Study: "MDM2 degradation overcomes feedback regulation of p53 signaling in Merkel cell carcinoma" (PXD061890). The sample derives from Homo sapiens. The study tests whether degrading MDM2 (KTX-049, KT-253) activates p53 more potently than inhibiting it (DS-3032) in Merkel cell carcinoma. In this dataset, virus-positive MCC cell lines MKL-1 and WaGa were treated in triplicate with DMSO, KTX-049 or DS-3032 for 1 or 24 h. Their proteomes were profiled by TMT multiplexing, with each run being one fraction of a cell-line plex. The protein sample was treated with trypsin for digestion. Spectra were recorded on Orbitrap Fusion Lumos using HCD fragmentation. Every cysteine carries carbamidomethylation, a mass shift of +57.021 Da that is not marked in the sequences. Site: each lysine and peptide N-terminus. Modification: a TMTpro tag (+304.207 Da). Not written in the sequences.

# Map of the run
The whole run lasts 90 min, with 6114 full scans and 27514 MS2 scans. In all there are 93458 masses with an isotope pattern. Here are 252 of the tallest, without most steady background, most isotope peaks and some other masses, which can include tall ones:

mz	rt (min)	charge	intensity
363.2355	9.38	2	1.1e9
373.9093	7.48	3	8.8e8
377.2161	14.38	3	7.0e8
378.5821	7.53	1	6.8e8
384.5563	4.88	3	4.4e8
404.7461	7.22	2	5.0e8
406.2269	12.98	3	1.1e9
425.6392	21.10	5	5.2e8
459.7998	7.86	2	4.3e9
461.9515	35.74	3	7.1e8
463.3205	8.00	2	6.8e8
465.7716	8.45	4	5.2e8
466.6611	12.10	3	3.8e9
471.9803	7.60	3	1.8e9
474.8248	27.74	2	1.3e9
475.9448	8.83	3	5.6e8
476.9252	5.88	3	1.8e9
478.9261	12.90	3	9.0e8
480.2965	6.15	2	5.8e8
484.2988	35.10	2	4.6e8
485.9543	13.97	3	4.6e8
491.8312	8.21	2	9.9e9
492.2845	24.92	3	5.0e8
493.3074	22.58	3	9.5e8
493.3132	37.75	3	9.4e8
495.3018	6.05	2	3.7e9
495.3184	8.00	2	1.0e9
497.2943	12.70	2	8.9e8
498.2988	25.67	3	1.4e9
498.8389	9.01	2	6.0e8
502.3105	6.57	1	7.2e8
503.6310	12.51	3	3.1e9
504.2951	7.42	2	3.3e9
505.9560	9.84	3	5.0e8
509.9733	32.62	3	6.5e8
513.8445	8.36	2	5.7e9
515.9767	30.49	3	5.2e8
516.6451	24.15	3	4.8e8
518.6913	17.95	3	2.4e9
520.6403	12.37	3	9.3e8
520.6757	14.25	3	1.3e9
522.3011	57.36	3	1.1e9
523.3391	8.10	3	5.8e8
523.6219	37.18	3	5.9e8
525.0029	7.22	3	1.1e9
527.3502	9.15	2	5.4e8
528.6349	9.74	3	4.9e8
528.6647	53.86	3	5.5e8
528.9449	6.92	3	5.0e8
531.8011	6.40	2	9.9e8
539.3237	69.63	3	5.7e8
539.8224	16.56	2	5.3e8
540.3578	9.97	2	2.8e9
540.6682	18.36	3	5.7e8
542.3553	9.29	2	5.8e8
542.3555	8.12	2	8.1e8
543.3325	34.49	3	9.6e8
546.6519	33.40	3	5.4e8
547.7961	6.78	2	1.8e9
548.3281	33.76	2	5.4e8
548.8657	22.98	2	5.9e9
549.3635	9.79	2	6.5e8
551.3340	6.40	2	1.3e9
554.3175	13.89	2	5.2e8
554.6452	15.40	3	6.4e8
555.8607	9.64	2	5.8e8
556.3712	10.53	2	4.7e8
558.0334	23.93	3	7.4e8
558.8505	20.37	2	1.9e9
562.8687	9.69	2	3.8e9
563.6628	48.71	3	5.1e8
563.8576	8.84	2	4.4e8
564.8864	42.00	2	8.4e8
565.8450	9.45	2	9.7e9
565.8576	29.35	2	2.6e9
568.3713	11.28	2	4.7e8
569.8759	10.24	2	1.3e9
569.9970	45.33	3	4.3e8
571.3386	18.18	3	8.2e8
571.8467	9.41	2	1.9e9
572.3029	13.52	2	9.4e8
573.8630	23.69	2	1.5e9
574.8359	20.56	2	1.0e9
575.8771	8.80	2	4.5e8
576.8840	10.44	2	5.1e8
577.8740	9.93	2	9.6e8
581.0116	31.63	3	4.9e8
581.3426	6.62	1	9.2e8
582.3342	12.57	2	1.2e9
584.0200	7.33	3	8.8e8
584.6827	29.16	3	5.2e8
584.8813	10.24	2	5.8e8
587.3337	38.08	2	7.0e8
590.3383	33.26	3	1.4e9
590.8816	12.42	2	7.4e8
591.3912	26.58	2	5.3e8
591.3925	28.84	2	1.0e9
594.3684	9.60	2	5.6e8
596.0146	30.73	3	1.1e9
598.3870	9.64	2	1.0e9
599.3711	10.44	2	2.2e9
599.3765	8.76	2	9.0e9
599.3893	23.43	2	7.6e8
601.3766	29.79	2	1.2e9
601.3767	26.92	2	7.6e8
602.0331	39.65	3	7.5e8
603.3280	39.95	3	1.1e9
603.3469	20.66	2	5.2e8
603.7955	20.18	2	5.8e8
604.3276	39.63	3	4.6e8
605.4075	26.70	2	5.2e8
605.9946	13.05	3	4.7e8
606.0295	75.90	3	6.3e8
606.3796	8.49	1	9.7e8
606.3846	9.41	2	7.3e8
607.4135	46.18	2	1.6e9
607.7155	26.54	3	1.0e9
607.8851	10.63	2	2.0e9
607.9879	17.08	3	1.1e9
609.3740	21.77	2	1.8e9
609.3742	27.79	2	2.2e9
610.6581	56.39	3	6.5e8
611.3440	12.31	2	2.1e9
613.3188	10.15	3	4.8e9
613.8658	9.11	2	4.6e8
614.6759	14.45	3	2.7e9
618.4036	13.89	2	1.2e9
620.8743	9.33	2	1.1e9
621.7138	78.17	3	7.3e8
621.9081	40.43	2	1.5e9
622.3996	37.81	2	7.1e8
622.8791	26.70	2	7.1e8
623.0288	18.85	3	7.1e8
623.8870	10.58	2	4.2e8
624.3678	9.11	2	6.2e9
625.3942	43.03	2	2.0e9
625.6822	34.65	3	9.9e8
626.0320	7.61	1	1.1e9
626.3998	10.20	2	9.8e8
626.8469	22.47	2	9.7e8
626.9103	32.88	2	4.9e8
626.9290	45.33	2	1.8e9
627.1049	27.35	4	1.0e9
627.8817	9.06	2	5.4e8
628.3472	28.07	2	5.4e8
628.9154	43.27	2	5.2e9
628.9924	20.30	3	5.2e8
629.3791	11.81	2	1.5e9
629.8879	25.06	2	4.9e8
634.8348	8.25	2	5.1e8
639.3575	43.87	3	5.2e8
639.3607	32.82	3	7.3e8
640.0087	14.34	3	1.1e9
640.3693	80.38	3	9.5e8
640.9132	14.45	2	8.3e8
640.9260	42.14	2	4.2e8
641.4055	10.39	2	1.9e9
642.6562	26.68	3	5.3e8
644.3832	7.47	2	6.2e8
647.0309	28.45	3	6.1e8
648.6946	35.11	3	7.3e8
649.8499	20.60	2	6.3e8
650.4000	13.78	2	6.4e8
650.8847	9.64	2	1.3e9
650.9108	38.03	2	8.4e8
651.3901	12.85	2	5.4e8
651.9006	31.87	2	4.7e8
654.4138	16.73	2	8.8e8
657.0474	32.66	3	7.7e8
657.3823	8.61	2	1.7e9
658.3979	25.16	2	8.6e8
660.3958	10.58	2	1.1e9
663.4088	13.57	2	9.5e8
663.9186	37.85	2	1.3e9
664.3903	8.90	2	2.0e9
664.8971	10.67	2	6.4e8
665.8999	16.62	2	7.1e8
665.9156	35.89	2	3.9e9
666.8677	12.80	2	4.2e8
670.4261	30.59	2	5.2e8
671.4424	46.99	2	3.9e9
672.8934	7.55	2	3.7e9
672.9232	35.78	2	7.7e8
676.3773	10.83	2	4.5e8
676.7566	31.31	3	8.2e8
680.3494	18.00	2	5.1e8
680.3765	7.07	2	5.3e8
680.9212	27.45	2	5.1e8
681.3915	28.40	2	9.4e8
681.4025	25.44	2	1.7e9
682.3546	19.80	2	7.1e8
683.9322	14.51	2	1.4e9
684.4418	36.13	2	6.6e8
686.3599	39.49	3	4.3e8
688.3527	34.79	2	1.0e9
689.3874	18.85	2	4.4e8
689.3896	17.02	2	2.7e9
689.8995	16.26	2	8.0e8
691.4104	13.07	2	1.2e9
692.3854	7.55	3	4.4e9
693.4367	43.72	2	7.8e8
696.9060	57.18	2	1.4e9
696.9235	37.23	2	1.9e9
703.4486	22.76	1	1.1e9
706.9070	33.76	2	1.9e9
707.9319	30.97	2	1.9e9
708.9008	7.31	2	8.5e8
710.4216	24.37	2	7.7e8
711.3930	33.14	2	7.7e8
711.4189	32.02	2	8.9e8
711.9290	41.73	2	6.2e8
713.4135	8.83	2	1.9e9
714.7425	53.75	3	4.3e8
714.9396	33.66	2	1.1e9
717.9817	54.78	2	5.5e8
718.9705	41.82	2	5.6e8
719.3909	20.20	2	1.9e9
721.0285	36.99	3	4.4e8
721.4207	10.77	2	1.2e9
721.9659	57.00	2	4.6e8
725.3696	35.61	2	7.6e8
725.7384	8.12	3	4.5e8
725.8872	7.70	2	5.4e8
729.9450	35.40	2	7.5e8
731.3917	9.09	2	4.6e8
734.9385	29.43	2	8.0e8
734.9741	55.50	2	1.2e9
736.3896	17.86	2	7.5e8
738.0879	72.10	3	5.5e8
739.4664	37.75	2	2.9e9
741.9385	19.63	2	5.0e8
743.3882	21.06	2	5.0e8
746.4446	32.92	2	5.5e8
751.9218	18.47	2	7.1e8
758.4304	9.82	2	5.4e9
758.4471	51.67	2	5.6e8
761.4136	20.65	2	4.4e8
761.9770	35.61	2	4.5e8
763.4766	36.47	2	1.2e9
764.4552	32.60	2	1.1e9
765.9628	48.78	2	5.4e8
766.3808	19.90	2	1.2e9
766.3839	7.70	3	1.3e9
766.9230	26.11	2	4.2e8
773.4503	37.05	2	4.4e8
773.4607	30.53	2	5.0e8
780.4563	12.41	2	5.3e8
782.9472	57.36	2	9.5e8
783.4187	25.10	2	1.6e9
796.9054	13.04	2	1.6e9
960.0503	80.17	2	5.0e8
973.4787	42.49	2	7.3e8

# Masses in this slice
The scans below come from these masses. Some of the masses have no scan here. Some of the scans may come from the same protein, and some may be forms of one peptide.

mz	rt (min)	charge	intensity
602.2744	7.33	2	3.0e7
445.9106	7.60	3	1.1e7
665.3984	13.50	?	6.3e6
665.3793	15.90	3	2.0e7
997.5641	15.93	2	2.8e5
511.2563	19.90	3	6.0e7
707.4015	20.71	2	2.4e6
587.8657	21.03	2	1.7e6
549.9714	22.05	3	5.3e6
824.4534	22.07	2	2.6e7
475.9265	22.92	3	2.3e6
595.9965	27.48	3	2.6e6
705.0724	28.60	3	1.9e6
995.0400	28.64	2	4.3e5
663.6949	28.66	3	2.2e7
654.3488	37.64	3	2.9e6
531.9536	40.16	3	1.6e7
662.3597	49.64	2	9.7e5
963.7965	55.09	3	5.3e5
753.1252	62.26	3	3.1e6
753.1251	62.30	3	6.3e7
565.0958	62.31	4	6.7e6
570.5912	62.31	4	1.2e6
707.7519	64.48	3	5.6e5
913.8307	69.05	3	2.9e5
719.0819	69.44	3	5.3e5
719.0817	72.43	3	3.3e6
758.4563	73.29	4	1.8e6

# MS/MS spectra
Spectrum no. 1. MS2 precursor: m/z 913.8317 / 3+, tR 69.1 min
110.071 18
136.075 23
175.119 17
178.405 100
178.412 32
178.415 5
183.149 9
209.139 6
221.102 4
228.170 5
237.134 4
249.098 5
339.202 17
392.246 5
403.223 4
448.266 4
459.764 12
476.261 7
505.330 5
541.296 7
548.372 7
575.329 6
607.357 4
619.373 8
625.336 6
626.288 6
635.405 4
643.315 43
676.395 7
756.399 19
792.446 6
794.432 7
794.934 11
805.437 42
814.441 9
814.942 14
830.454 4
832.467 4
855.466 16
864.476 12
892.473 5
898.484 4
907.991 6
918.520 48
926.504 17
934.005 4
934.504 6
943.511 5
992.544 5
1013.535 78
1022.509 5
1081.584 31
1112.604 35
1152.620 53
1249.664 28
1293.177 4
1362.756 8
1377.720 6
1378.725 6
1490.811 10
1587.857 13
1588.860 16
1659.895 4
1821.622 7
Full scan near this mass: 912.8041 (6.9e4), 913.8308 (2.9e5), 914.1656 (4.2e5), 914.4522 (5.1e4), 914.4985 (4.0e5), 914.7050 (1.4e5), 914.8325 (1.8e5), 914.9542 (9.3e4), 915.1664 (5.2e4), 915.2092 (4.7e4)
Best hit: SINGELYAPLQHVSAVLPGGAADR
Chance of being right: 99%
Protein: Sorting nexin-27 (SNX27, Q96L92)
Fragment matches: y1 (175.12), y7 (643.32), y8 (756.40), y9 (855.47), y10 (926.50), y11 (1013.54), y12 (1112.60), y13++ (625.34), y14 (1377.72), y16 (1587.86), y16++ (794.43), b1 (392.25), b2 (505.33), b3 (619.37), b4 (676.40), b5 (805.44), b6 (918.52), b7 (1081.58), b8 (1152.62), b9 (1249.66), b10 (1362.76), b11 (1490.81), b12++ (814.44), b16++ (992.54), y7-NH3 (626.29), b14-H2O++ (898.48), b15-H2O++ (934.01), b15-NH3++ (934.50), internal HV-CO (209.14), internal HV (237.13), internal PLQ (339.20), internal PLQH (476.26), internal PLQHV (575.33), imm(H) (110.07), imm(Y) (136.08), y16++ isotope (794.93), b12++ isotope (814.94), y14 isotope (1378.73), y16 isotope (1588.86)

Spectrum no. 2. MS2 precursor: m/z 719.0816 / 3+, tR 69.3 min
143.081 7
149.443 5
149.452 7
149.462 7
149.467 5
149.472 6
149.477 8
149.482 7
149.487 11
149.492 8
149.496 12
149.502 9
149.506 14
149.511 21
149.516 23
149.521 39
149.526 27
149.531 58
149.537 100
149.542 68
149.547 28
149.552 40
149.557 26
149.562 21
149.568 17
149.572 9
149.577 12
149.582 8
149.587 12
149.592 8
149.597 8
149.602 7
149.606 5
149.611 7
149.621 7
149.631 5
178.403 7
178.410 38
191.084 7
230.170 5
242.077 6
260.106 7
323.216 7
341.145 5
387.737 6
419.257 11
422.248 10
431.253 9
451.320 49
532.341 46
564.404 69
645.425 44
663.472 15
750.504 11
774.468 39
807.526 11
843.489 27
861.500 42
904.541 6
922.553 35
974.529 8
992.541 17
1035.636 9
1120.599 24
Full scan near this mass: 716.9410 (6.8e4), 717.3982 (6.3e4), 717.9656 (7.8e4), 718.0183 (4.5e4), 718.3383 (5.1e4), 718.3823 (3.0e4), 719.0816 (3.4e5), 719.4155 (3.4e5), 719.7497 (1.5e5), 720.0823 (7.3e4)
Best hit: NLIESMQIN[+0.9840]GSVLK
Chance of being right: 90%
Protein: Trifunctional purine biosynthetic protein adenosine-3 (GART, P22102)
Fragment matches: y1 (451.32), y2 (564.40), y3 (663.47), y4 (750.50), y5 (807.53), y6 (922.55), y7 (1035.64), b1 (419.26), b2 (532.34), b3 (645.43), b4 (774.47), b5 (861.50), b6 (992.54), b7 (1120.60), y6-H2O (904.54), b5-H2O (843.49), b6-H2O (974.53)

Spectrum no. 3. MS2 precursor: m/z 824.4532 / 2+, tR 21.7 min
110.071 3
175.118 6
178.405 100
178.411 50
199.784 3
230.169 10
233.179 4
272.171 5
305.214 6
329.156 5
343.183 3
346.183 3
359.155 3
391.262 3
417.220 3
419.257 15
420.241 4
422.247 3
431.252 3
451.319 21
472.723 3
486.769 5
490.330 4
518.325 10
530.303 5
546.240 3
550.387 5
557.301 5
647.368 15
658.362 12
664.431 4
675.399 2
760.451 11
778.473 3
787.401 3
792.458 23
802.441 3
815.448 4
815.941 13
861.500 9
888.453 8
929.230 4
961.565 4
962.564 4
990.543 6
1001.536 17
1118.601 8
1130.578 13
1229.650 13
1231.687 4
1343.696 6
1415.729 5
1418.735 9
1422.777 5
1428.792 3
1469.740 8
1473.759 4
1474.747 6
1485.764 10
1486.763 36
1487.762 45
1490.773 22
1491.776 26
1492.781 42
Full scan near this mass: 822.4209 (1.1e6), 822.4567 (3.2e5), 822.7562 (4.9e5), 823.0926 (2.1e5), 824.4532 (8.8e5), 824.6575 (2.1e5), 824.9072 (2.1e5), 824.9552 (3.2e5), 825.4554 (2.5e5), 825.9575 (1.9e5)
Best hit: NVEITEQLANGR
Chance of being right: 99%
Protein: ATPase family AAA domain-containing protein 2 (ATAD2, Q6PL18)
Fragment matches: y1 (175.12), y3 (346.18), y4 (417.22), y5 (530.30), y6 (658.36), y7 (787.40), y8 (888.45), y9 (1001.54), y10 (1130.58), y11 (1229.65), b1 (419.26), b2 (518.33), b3 (647.37), b4 (760.45), b5 (861.50), b6 (990.54), b7 (1118.60), b8 (1231.69), y3-NH3 (329.16), a1 (391.26), a2 (490.33), precursor-H2O++ (815.45), precursor-NH3++ (815.94), internal TEQ (359.16), tag ion (305.21)

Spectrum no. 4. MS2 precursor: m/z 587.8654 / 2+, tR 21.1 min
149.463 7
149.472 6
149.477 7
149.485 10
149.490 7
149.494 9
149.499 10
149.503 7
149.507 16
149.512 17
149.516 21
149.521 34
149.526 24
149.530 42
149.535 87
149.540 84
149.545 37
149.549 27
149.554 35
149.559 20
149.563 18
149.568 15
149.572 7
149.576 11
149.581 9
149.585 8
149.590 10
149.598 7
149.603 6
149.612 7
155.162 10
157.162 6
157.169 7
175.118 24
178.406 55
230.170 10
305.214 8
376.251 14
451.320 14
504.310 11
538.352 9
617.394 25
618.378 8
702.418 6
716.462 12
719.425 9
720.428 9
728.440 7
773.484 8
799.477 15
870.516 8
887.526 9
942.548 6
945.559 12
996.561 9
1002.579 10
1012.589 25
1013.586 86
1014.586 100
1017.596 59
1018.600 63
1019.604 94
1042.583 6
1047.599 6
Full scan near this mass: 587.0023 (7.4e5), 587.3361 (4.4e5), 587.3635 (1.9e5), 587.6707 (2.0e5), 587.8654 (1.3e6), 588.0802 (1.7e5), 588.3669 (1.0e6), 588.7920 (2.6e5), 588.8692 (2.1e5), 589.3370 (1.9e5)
Best hit: AAGIVGNLR
Chance of being right: 90%
Protein: Trifunctional purine biosynthetic protein adenosine-3 (GART, P22102)
Fragment matches: y1 (175.12), y7 (728.44), y8 (799.48), b1 (376.25), b3 (504.31), b4 (617.39), b5 (716.46), b6 (773.48), b7 (887.53), tag ion (305.21)

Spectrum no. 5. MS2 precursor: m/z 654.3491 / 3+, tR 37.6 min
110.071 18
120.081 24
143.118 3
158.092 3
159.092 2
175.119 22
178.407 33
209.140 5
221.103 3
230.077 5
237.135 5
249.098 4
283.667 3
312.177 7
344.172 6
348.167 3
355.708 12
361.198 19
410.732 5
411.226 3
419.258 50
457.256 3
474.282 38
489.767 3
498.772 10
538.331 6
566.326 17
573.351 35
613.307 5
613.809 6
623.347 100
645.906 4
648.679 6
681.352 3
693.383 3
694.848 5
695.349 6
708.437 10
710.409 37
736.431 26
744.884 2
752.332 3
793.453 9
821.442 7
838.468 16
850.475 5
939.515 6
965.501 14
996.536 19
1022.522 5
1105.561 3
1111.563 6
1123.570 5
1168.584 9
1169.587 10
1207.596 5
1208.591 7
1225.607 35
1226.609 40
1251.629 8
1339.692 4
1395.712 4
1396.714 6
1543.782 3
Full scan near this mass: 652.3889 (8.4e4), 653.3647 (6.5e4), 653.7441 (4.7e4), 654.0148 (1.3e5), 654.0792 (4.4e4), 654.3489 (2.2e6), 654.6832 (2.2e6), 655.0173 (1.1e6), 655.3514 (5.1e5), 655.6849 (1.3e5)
Best hit: NFGIGGDGTQHVLWR
Chance of being right: 99%
Protein: Platelet-activating factor acetylhydrolase IB subunit alpha1 (PAFAH1B3, Q15102)
Fragment matches: y1 (175.12), y2 (361.20), y3 (474.28), y4 (573.35), y5 (710.41), y5++ (355.71), y6 (838.47), y7 (939.52), y8 (996.54), y8++ (498.77), y9 (1111.56), y10 (1168.58), y11 (1225.61), y11++ (613.31), y13 (1395.71), b1 (419.26), b2 (566.33), b3 (623.35), b4 (736.43), b5 (793.45), b6 (850.48), b7 (965.50), b8 (1022.52), b9 (1123.57), b10 (1251.63), b11++ (694.85), y1-NH3 (158.09), y2-NH3 (344.17), y3-NH3 (457.26), y5-NH3 (693.38), y6-NH3 (821.44), y6-NH3++ (411.23), y8-H2O++ (489.77), y11-H2O (1207.60), y11-NH3 (1208.59), b9-H2O (1105.56), a2 (538.33), a4 (708.44), precursor-NH3+++ (648.68), internal HV-CO (209.14), internal GGD (230.08), internal HV (237.14), imm(H) (110.07), imm(F) (120.08), imm(W) (159.09), y11++ isotope (613.81), b11++ isotope (695.35), y10 isotope (1169.59), y11 isotope (1226.61), y13 isotope (1396.71)

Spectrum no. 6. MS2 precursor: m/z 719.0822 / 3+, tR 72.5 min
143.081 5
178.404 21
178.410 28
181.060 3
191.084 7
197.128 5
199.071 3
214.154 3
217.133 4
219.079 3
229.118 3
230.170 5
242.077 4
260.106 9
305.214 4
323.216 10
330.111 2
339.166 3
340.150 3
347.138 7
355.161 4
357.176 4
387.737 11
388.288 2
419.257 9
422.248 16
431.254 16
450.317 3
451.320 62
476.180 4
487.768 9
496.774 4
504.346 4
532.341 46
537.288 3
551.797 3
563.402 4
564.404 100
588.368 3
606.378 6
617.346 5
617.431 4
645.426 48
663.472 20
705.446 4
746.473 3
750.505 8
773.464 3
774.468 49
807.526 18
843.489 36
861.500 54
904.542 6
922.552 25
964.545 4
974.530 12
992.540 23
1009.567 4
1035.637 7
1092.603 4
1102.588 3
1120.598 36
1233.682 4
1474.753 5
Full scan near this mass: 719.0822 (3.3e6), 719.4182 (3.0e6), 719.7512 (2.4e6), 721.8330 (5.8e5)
Same precursor as scan 2, but 3 min later. Shared peaks include scan 2's b7, y1, y2, y3, y4, y5, y6 and y7.
Best hit: NLIESMQIN[+0.9840]GSVLK
Chance of being right: 99%
Protein: Trifunctional purine biosynthetic protein adenosine-3 (GART, P22102)
Fragment matches: y1 (451.32), y2 (564.40), y3 (663.47), y4 (750.51), y5 (807.53), y6 (922.55), y7 (1035.64), b1 (419.26), b2 (532.34), b3 (645.43), b4 (774.47), b5 (861.50), b6 (992.54), b7 (1120.60), b8 (1233.68), y6-H2O (904.54), b5-H2O (843.49), b6-H2O (974.53), b7-H2O (1102.59), b11-H2O (1474.75), a2 (504.35), a3 (617.43), a4 (746.47), a6 (964.55), a7 (1092.60), internal SM-CO (191.08), internal SM (219.08), internal IN[+0.9840] (229.12), internal MQ (260.11), internal SMQ (347.14), internal QIN[+0.9840] (357.18), internal ESMQ (476.18), tag ion (305.21)

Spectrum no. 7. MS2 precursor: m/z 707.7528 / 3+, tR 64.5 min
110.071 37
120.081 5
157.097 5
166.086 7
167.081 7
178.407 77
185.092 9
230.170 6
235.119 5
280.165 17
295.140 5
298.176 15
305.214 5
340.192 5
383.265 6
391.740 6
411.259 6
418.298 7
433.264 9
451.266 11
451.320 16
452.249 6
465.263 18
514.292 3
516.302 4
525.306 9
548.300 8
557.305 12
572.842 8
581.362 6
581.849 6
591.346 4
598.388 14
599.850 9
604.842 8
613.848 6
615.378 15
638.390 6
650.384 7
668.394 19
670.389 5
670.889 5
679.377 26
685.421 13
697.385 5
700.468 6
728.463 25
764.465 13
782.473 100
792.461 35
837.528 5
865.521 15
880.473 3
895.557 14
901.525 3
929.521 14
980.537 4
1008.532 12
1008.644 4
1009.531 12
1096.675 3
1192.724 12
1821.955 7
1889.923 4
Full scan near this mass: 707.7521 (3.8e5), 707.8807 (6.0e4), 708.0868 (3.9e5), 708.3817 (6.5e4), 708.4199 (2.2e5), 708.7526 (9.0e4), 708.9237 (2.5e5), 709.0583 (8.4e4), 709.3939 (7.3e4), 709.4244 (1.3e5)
Best hit: M[+15.9949]LNIHPSLLPSFK
Chance of being right: 99%
Protein: Trifunctional purine biosynthetic protein adenosine-3 (GART, P22102)
Fragment matches: y1 (451.32), y2 (598.39), y3 (685.42), y4 (782.47), y4++ (391.74), y5 (895.56), y6 (1008.64), y8 (1192.72), b1 (452.25), b3 (679.38), b4 (792.46), b5 (929.52), b5++ (465.26), b7++ (557.31), b8++ (613.85), b9++ (670.39), y2-NH3 (581.36), y3-NH3 (668.39), y4-H2O (764.47), b3-CH4SO (615.38), b4-CH4SO (728.46), b5-CH4SO (865.52), b7-H2O++ (548.30), b8-H2O++ (604.84), a5 (901.53), internal PS-CO (157.10), internal PS-H2O (167.08), internal PS (185.09), internal HP (235.12), internal PSL-H2O (280.17), internal PSL (298.18), internal PSLL (411.26), imm(H) (110.07), imm(F) (120.08), tag ion (305.21), b9++ isotope (670.89)

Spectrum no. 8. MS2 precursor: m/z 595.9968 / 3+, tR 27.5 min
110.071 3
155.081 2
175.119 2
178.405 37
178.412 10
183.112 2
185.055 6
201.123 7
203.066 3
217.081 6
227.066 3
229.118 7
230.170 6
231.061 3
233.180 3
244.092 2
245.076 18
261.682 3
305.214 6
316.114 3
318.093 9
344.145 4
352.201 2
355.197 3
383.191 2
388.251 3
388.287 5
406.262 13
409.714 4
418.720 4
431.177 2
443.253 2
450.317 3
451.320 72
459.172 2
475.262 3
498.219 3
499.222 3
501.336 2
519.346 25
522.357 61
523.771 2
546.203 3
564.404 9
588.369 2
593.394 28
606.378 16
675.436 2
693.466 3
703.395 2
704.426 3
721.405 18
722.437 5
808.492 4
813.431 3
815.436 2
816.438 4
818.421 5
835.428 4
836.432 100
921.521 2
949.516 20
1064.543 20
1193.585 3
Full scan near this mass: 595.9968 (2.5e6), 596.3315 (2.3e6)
Best hit: TLSDDLDEAAK
Chance of being right: 99%
Protein: RNA cytidine acetyltransferase (NAT10, Q9H0A0)
Fragment matches: y1 (451.32), y2 (522.36), y2++ (261.68), y3 (593.39), y4 (722.44), b1 (406.26), b2 (519.35), b3 (606.38), b4 (721.41), b5 (836.43), b6 (949.52), b7 (1064.54), b8 (1193.59), y4-H2O (704.43), b2-H2O (501.34), b3-H2O (588.37), b4-H2O (703.40), b5-H2O (818.42), a6 (921.52), internal LS-H2O (183.11), internal SD-H2O (185.06), internal LS (201.12), internal SD (203.07), internal DE-CO (217.08), internal DE-H2O (227.07), internal DL (229.12), internal DD (231.06), internal DE (245.08), internal DEA (316.11), internal SDD (318.09), internal DDL (344.15), internal LSDD (431.18), internal DDLD (459.17), tag ion (305.21)

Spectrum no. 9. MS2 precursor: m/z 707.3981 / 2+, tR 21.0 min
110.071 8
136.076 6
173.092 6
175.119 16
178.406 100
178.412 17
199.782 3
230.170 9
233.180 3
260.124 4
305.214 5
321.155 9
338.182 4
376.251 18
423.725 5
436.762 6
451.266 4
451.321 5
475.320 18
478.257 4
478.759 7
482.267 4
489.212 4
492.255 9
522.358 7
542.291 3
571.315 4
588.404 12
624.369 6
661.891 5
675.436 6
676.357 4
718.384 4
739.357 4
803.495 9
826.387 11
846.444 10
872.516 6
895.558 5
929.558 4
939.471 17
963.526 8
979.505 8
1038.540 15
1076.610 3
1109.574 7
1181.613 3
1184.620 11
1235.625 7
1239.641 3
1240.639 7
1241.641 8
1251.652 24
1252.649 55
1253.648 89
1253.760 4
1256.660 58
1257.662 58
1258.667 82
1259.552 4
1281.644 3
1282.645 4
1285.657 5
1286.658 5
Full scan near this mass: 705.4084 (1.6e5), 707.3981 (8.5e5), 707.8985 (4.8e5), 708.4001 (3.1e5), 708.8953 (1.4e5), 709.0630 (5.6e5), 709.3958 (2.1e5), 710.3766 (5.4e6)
Best hit: AVISQCIYR
Chance of being right: 99%
Protein: ATPase family AAA domain-containing protein 2 (ATAD2, Q6PL18)
Fragment matches: y1 (175.12), y2 (338.18), y3 (451.27), y5 (739.36), y6 (826.39), y7 (939.47), y8 (1038.54), b1 (376.25), b2 (475.32), b3 (588.40), b4 (675.44), b5 (803.50), b6 (963.53), b7 (1076.61), y2-NH3 (321.16), imm(Y) (136.08), tag ion (305.21)

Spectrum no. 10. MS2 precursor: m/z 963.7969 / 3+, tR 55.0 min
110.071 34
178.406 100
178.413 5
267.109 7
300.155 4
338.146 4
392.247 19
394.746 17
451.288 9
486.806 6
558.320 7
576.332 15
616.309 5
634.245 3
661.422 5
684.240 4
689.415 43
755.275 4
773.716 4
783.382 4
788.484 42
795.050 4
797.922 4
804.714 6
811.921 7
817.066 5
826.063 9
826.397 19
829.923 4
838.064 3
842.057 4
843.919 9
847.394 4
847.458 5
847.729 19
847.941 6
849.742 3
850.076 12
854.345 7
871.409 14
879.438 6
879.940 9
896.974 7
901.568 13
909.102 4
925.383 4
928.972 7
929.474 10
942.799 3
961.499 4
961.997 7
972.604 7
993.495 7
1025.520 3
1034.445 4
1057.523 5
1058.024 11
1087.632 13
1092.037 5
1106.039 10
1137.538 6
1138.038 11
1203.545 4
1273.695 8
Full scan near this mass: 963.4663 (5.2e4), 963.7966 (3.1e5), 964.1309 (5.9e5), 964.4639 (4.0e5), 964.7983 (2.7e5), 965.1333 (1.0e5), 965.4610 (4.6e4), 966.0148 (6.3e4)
Best hit: SPSIVLADADM[+15.9949]EHAVEQCHEALF
Chance of being right: 95%
Protein: Aldehyde dehydrogenase X, mitochondrial (ALDH1B1, P30837)
Fragment matches: y5 (616.31), y10 (1203.55), b1 (392.25), b3 (576.33), b4 (689.42), b5 (788.48), b6 (901.57), b7 (972.60), b8 (1087.63), b10 (1273.70), b13++ (843.92), b14++ (879.44), b15++ (928.97), b16++ (993.50), b17++ (1057.52), b18++ (1137.54), b3-H2O (558.32), a4 (661.42), internal LAD (300.16), internal EHA (338.15), imm(H) (110.07), b14++ isotope (879.94), b15++ isotope (929.47), b18++ isotope (1138.04)

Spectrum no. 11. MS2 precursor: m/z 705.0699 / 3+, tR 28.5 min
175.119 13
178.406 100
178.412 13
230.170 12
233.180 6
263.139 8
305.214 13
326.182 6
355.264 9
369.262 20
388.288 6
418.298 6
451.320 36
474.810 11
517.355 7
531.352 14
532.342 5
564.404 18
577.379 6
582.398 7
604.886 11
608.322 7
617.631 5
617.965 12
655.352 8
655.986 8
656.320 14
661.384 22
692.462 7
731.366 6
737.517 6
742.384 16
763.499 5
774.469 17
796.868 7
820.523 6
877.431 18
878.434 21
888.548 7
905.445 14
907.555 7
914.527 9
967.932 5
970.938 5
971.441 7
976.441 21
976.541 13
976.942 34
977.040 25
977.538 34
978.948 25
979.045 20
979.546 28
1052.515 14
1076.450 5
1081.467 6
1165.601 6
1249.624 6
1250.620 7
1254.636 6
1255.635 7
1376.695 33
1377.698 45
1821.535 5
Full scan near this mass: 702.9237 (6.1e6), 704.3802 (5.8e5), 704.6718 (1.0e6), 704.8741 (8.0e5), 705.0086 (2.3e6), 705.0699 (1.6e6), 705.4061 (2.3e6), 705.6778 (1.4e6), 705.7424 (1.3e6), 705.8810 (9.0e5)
Best hit: KPNIFYSGPASPAR
Chance of being right: 90%
Protein: ATPase family AAA domain-containing protein 2 (ATAD2, Q6PL18)
Fragment matches: y1 (175.12), y7 (655.35), y8 (742.38), y9 (905.45), y10 (1052.52), y11 (1165.60), y13 (1376.70), b1 (737.52), b1++ (369.26), b3++ (474.81), b4++ (531.35), b5++ (604.89), y3-NH3 (326.18), tag ion (305.21), y13 isotope (1377.70)

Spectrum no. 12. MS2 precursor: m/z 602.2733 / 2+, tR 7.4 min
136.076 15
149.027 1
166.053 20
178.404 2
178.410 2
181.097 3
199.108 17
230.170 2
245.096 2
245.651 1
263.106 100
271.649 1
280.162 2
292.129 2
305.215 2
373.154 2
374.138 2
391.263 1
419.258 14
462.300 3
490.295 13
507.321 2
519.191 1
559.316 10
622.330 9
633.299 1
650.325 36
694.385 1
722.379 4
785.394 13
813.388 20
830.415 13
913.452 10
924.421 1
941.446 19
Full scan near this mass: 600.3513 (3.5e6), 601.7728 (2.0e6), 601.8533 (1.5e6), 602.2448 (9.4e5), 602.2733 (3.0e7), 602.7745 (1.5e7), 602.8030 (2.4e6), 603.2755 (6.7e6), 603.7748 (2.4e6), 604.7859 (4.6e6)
Best hit: NACYQPM[+15.9949]
Chance of being right: 90%
Protein: ATPase family AAA domain-containing protein 2 (ATAD2, Q6PL18)
Fragment matches: y1 (166.05), y2 (263.11), b1 (419.26), b2 (490.30), b3 (650.33), b4 (813.39), b5 (941.45), y2-CH4SO (199.11), y2-H2O (245.10), y3-H2O (373.15), y3-NH3 (374.14), b3-NH3 (633.30), b5-NH3 (924.42), a1 (391.26), a2 (462.30), a3 (622.33), a4 (785.39), a5 (913.45), internal YQ (292.13), imm(Y) (136.08), tag ion (305.22)

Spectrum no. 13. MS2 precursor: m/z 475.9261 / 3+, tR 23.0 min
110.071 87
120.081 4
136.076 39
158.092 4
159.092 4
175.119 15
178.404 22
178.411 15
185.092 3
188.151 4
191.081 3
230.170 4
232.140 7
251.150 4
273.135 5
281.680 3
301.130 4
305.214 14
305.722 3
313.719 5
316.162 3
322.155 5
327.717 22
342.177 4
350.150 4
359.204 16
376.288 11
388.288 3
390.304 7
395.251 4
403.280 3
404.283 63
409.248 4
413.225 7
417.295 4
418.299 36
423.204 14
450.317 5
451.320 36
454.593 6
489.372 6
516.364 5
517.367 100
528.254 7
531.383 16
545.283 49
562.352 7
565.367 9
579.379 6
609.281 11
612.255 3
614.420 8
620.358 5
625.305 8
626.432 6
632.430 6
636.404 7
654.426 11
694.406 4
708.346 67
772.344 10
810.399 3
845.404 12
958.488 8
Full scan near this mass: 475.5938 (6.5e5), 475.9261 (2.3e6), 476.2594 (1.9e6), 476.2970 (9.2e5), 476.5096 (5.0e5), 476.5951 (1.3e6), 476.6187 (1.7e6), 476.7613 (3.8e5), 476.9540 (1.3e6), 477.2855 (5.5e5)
Best hit: VLHYWTM[+15.9949]R
Chance of being right: 99%
Protein: Triple functional domain protein (TRIO, O75962)
Fragment matches: y1 (175.12), y2 (322.16), y3 (423.20), y4 (609.28), y5 (772.34), b1 (404.28), b2 (517.37), b3 (654.43), b3++ (327.72), b4++ (409.25), y1-NH3 (158.09), y3-CH4SO (359.20), y4-CH4SO (545.28), y5-CH4SO (708.35), y6-CH4SO (845.40), y7-CH4SO (958.49), a1 (376.29), a2 (489.37), a3 (626.43), precursor-CH4SO+++ (454.59), internal LH (251.15), internal HY-CO (273.14), internal HY (301.13), internal YW (350.15), imm(H) (110.07), imm(Y) (136.08), imm(W) (159.09), tag ion (305.21)

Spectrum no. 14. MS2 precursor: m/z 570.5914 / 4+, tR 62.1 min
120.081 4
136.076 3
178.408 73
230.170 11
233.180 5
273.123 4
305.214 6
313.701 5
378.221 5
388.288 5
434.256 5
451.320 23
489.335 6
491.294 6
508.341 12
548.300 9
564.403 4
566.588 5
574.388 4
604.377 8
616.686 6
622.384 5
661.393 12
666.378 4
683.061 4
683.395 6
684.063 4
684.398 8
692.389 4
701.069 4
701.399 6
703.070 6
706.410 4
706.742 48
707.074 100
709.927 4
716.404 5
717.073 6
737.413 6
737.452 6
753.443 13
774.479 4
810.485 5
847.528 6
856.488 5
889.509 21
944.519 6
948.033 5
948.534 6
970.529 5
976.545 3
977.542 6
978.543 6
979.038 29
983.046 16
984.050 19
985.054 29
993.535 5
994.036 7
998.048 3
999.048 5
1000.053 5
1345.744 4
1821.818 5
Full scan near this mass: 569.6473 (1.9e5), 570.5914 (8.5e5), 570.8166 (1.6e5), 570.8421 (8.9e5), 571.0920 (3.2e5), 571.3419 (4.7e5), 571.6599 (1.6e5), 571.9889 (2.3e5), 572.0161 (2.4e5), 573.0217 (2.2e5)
Best hit: ENLISALEEAKK + a sodium ion in place of a proton (+21.982 Da) (site open)
Chance of being right: 40%
Protein: Trifunctional purine biosynthetic protein adenosine-3 (GART, P22102), if the peptide is right
Fragment matches: y1 (451.32), y7++ (709.93), y8++ (753.44), b1 (434.26), b2 (548.30), tag ion (305.21)

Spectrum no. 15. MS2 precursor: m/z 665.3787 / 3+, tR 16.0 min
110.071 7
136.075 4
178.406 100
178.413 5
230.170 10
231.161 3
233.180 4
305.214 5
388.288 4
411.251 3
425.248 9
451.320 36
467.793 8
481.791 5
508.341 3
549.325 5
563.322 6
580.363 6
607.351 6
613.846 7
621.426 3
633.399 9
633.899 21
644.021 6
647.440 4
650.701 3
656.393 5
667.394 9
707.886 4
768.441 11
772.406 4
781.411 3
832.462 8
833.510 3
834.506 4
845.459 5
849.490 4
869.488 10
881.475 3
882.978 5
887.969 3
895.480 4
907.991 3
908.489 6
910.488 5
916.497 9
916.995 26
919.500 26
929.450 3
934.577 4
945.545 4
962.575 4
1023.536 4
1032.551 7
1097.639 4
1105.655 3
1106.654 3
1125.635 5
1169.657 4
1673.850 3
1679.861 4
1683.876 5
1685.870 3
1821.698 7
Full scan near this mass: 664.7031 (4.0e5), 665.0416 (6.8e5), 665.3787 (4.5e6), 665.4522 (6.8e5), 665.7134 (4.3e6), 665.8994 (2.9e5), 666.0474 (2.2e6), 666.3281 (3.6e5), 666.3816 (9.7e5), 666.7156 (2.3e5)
Best hit: RYPQIYTTSEK
Chance of being right: 99%
Protein: ATPase family AAA domain-containing protein 2 (ATAD2, Q6PL18)
Fragment matches: y1 (451.32), y2 (580.36), y3 (667.39), y4 (768.44), y5 (869.49), y6 (1032.55), b1++ (231.16), b4 (849.49), b4++ (425.25), b5 (962.58), b5++ (481.79), b6 (1125.64), b6++ (563.32), b7++ (613.85), b9++ (707.89), b10++ (772.41), b2-NH3 (607.35), b4-NH3 (832.46), b5-NH3 (945.55), a5 (934.58), a6 (1097.64), imm(Y) (136.08), tag ion (305.21)

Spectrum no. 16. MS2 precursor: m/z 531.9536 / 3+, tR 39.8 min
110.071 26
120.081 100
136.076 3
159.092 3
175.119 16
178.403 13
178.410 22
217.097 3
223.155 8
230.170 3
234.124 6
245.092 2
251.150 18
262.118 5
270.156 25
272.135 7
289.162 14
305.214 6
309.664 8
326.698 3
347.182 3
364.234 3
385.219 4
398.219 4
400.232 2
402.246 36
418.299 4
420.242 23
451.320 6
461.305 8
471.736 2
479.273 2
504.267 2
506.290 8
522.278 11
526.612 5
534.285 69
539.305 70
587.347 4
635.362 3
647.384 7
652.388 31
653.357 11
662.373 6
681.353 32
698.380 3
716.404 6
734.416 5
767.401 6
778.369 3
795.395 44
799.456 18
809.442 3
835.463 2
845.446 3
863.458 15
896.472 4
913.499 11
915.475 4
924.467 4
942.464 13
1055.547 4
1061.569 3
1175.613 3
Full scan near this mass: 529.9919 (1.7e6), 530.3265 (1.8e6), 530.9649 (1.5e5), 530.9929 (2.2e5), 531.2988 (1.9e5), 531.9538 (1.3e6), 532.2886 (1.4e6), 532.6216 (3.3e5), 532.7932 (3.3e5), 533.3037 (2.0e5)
Best hit: DNFNFLHLNR
Chance of being right: 99%
Protein: ATPase family AAA domain-containing protein 2 (ATAD2, Q6PL18)
Fragment matches: y1 (175.12), y2 (289.16), y3 (402.25), y4 (539.31), y4++ (270.16), y5 (652.39), y5++ (326.70), y6 (799.46), y6++ (400.23), y7 (913.50), b1 (420.24), b2 (534.29), b3 (681.35), b4 (795.40), b5 (942.46), b6 (1055.55), y2-NH3 (272.14), y3-NH3 (385.22), y4-NH3 (522.28), y5-NH3 (635.36), y7-NH3 (896.47), b4-NH3 (778.37), a2 (506.29), a4 (767.40), internal LH-CO (223.16), internal NF-CO (234.12), internal LH (251.15), internal NF (262.12), internal LHL (364.23), internal FLH (398.22), imm(H) (110.07), imm(F) (120.08), tag ion (305.21)

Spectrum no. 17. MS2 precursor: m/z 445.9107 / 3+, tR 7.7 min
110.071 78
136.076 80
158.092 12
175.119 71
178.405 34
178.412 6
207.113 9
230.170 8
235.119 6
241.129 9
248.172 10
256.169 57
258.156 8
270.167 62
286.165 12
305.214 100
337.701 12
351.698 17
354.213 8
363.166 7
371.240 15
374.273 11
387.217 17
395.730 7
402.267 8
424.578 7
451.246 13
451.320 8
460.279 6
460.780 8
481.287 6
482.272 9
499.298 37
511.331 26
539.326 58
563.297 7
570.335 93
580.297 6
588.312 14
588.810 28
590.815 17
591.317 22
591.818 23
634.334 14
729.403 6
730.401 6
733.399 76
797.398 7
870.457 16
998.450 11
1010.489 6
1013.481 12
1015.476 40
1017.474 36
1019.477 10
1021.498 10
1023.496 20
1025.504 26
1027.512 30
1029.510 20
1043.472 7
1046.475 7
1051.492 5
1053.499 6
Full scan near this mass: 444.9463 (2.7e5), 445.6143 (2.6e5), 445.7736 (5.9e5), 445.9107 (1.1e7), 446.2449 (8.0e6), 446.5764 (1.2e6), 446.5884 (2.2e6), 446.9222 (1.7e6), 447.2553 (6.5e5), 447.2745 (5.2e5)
Best hit: PHYAQLM[+15.9949]R
Chance of being right: 99%
Protein: Nonsense-mediated mRNA decay factor SMG8 (SMG8, Q8ND04)
Fragment matches: y1 (175.12), y4 (563.30), y5 (634.33), y6 (797.40), b1 (402.27), b2 (539.33), b2++ (270.17), b3++ (351.70), b4++ (387.22), b5++ (451.25), y1-NH3 (158.09), y2-CH4SO (258.16), y3-CH4SO (371.24), y4-CH4SO (499.30), y5-CH4SO (570.34), y6-CH4SO (733.40), y7-CH4SO (870.46), a1 (374.27), a2 (511.33), precursor-CH4SO+++ (424.58), internal YAQ (363.17), imm(H) (110.07), imm(Y) (136.08), tag ion (305.21)

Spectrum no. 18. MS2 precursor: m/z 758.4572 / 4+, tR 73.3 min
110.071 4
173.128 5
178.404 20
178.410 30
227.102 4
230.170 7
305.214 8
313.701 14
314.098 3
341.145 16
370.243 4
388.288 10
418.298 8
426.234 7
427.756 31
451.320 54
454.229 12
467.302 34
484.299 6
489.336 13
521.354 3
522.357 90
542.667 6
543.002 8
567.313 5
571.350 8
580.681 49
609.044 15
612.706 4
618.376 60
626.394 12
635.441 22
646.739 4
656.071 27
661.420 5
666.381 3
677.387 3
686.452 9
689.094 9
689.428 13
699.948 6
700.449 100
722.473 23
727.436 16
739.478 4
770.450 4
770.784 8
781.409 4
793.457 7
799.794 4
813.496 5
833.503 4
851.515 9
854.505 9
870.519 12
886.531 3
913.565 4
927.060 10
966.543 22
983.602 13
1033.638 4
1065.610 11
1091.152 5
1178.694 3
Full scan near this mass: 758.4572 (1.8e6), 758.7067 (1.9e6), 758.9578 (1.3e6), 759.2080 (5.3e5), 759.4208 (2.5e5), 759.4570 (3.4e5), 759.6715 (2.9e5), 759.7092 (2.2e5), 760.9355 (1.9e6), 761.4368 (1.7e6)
Best hit: IAHLDLKPENILVDESLAK
Chance of being right: 99%
Protein: Triple functional domain protein (TRIO, O75962)
Fragment matches: y1 (451.32), y2 (522.36), y3 (635.44), y4 (722.47), y5 (851.52), y6 (966.54), y7 (1065.61), y8 (1178.69), b1 (418.30), b2 (489.34), b3 (626.39), b3++ (313.70), b4 (739.48), b4++ (370.24), b5 (854.51), b5++ (427.76), b6++ (484.30), b7++ (700.45), b7+++ (467.30), b9++ (813.50), b9+++ (542.67), b10++ (870.52), b10+++ (580.68), b11++ (927.06), b11+++ (618.38), b12++ (983.60), b12+++ (656.07), b13+++ (689.09), b14+++ (727.44), b15+++ (770.45), y5-H2O (833.50), internal PE (227.10), internal PEN (341.15), internal PENI (454.23), internal PENIL (567.31), internal DLK (661.42), internal PENILV (666.38), imm(H) (110.07), tag ion (305.21), b9+++ isotope (543.00), b13+++ isotope (689.43), b15+++ isotope (770.78)

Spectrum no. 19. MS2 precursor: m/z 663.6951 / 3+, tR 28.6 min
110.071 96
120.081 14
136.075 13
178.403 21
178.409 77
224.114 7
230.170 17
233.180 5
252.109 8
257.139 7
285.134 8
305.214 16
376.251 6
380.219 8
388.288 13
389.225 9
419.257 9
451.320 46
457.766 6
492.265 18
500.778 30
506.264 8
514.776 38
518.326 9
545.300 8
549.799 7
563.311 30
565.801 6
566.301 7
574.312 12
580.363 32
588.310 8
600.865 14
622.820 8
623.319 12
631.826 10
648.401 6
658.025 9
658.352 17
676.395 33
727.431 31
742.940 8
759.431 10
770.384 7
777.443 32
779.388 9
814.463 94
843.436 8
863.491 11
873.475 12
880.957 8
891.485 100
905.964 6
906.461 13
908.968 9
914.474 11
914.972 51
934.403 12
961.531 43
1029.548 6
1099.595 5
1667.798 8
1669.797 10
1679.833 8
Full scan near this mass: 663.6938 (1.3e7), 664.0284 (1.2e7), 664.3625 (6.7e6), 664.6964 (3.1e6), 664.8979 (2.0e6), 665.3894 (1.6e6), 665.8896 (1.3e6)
Best hit: NGSLTNHFSFEK
Chance of being right: 99%
Protein: Trifunctional purine biosynthetic protein adenosine-3 (GART, P22102)
Fragment matches: y1 (451.32), y2 (580.36), y3 (727.43), y4 (814.46), y5 (961.53), y6++ (549.80), b1 (419.26), b3 (563.31), b4 (676.40), b5 (777.44), b6 (891.49), b7++ (514.78), b8++ (588.31), b9++ (631.83), b3-H2O (545.30), b5-H2O (759.43), b6-H2O (873.48), b7-NH3++ (506.26), b9-H2O++ (622.82), b9-NH3++ (623.32), a4 (648.40), a6 (863.49), precursor-NH3+++ (658.03), internal NH-CO (224.11), internal NH (252.11), internal HF-CO (257.14), internal HF (285.13), imm(H) (110.07), imm(F) (120.08), tag ion (305.21)

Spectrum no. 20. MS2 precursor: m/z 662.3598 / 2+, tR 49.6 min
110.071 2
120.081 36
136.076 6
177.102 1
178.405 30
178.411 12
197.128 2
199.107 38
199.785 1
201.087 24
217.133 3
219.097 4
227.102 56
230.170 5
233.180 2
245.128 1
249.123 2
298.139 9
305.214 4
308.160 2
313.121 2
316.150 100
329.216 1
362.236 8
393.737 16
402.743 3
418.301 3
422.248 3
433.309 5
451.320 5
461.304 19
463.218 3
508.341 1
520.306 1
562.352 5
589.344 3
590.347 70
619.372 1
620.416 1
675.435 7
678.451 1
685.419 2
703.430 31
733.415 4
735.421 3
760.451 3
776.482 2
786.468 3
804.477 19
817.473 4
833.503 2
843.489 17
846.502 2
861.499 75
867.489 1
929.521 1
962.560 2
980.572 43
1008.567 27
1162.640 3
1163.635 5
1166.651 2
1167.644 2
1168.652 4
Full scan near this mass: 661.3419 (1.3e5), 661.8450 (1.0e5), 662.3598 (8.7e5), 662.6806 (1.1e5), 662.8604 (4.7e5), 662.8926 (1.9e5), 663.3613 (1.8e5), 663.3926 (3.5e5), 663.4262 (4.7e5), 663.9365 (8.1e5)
Best hit: GVEITGFPEA
Chance of being right: 99%
Protein: Trifunctional purine biosynthetic protein adenosine-3 (GART, P22102)
Fragment matches: y2 (219.10), y3 (316.15), y4 (463.22), b1 (362.24), b2 (461.30), b3 (590.35), b4 (703.43), b5 (804.48), b6 (861.50), b7 (1008.57), y2-H2O (201.09), y3-H2O (298.14), b4-H2O (685.42), b5-H2O (786.47), b6-H2O (843.49), a2 (433.31), a3 (562.35), a4 (675.44), a5 (776.48), a6 (833.50), a7 (980.57), internal PE-CO (199.11), internal FP-CO (217.13), internal PE (227.10), internal FP (245.13), imm(F) (120.08), tag ion (305.21)

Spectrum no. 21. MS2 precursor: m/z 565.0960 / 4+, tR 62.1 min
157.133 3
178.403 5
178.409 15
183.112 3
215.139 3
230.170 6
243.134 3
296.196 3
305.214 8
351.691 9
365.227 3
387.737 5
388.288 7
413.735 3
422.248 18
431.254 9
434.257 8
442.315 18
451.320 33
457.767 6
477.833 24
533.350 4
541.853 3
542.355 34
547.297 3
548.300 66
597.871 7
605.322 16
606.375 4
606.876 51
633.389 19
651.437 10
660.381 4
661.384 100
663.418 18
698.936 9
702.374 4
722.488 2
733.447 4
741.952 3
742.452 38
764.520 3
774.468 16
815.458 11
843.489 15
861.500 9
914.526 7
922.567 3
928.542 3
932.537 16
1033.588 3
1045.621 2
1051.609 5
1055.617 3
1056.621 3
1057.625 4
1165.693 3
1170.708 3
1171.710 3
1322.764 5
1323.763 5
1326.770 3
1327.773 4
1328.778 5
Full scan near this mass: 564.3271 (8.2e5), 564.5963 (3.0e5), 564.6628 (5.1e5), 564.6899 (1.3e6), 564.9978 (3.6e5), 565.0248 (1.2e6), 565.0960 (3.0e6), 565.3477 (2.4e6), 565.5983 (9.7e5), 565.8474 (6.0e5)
Best hit: ENLISALEEAKK
Chance of being right: 99%
Protein: Trifunctional purine biosynthetic protein adenosine-3 (GART, P22102)
Fragment matches: y1 (451.32), y2++ (442.32), y3++ (477.83), y4++ (542.36), y5++ (606.88), y6++ (663.42), y7++ (698.94), y8++ (742.45), b1 (434.26), b2 (548.30), b3 (661.38), b4 (774.47), b5 (861.50), b6 (932.54), b7 (1045.62), y4-H2O++ (533.35), y5-H2O++ (597.87), y8-H2O++ (733.45), b5-H2O (843.49), b6-H2O (914.53), a3 (633.39), internal LE-CO (215.14), internal LE (243.13), tag ion (305.21)

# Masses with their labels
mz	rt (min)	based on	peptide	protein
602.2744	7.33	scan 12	NACYQPM[+15.9949]	ATAD2
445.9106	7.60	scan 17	PHYAQLM[+15.9949]R	SMG8
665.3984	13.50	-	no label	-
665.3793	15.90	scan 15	RYPQIYTTSEK	ATAD2
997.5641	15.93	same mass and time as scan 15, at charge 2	RYPQIYTTSEK	ATAD2
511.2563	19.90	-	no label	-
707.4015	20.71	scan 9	AVISQCIYR	ATAD2
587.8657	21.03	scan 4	AAGIVGNLR	GART
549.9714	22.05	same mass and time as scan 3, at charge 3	NVEITEQLANGR	ATAD2
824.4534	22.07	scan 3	NVEITEQLANGR	ATAD2
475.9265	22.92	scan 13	VLHYWTM[+15.9949]R	TRIO
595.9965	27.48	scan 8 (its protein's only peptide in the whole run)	TLSDDLDEAAK	NAT10 (rests on one peptide)
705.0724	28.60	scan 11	KPNIFYSGPASPAR	ATAD2
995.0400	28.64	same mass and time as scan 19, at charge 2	NGSLTNHFSFEK	GART
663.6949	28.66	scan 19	NGSLTNHFSFEK	GART
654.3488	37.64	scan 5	NFGIGGDGTQHVLWR	PAFAH1B3
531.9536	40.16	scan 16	DNFNFLHLNR	ATAD2
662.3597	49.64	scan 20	GVEITGFPEA	GART
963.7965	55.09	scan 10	SPSIVLADADM[+15.9949]EHAVEQCHEALF	ALDH1B1
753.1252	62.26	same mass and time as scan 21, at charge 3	ENLISALEEAKK	GART
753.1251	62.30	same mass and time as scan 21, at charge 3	ENLISALEEAKK	GART
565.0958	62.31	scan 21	ENLISALEEAKK	GART
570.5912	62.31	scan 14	ENLISALEEAKK plus a sodium ion in place of a proton (+21.982 Da), site not determined (only a guess)	GART, if the peptide is right
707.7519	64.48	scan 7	M[+15.9949]LNIHPSLLPSFK	GART
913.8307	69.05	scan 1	SINGELYAPLQHVSAVLPGGAADR	SNX27
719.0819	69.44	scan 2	NLIESMQIN[+0.9840]GSVLK	GART
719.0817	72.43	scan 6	NLIESMQIN[+0.9840]GSVLK	GART
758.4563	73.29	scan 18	IAHLDLKPENILVDESLAK	TRIO

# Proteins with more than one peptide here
- Scans 2, 4, 6, 7, 19, 20 and 21: 6 peptides of Trifunctional purine biosynthetic protein adenosine-3 (GART, P22102). These scans cover residues 79-87, 351-360, 394-405, 780-805 and 911-923 of its 1010 residues. Scan 14 may belong here too.
- Scans 3, 9, 11, 12, 15 and 16: 6 peptides of ATPase family AAA domain-containing protein 2 (ATAD2, Q6PL18). These scans cover residues 92-103, 317-330, 654-664, 773-789 and 1357-1365 of its 1390 residues.
- Scans 13 and 18: 2 peptides of Triple functional domain protein (TRIO, O75962). These scans cover residues 1123-1130 and 2911-2929 of its 3097 residues.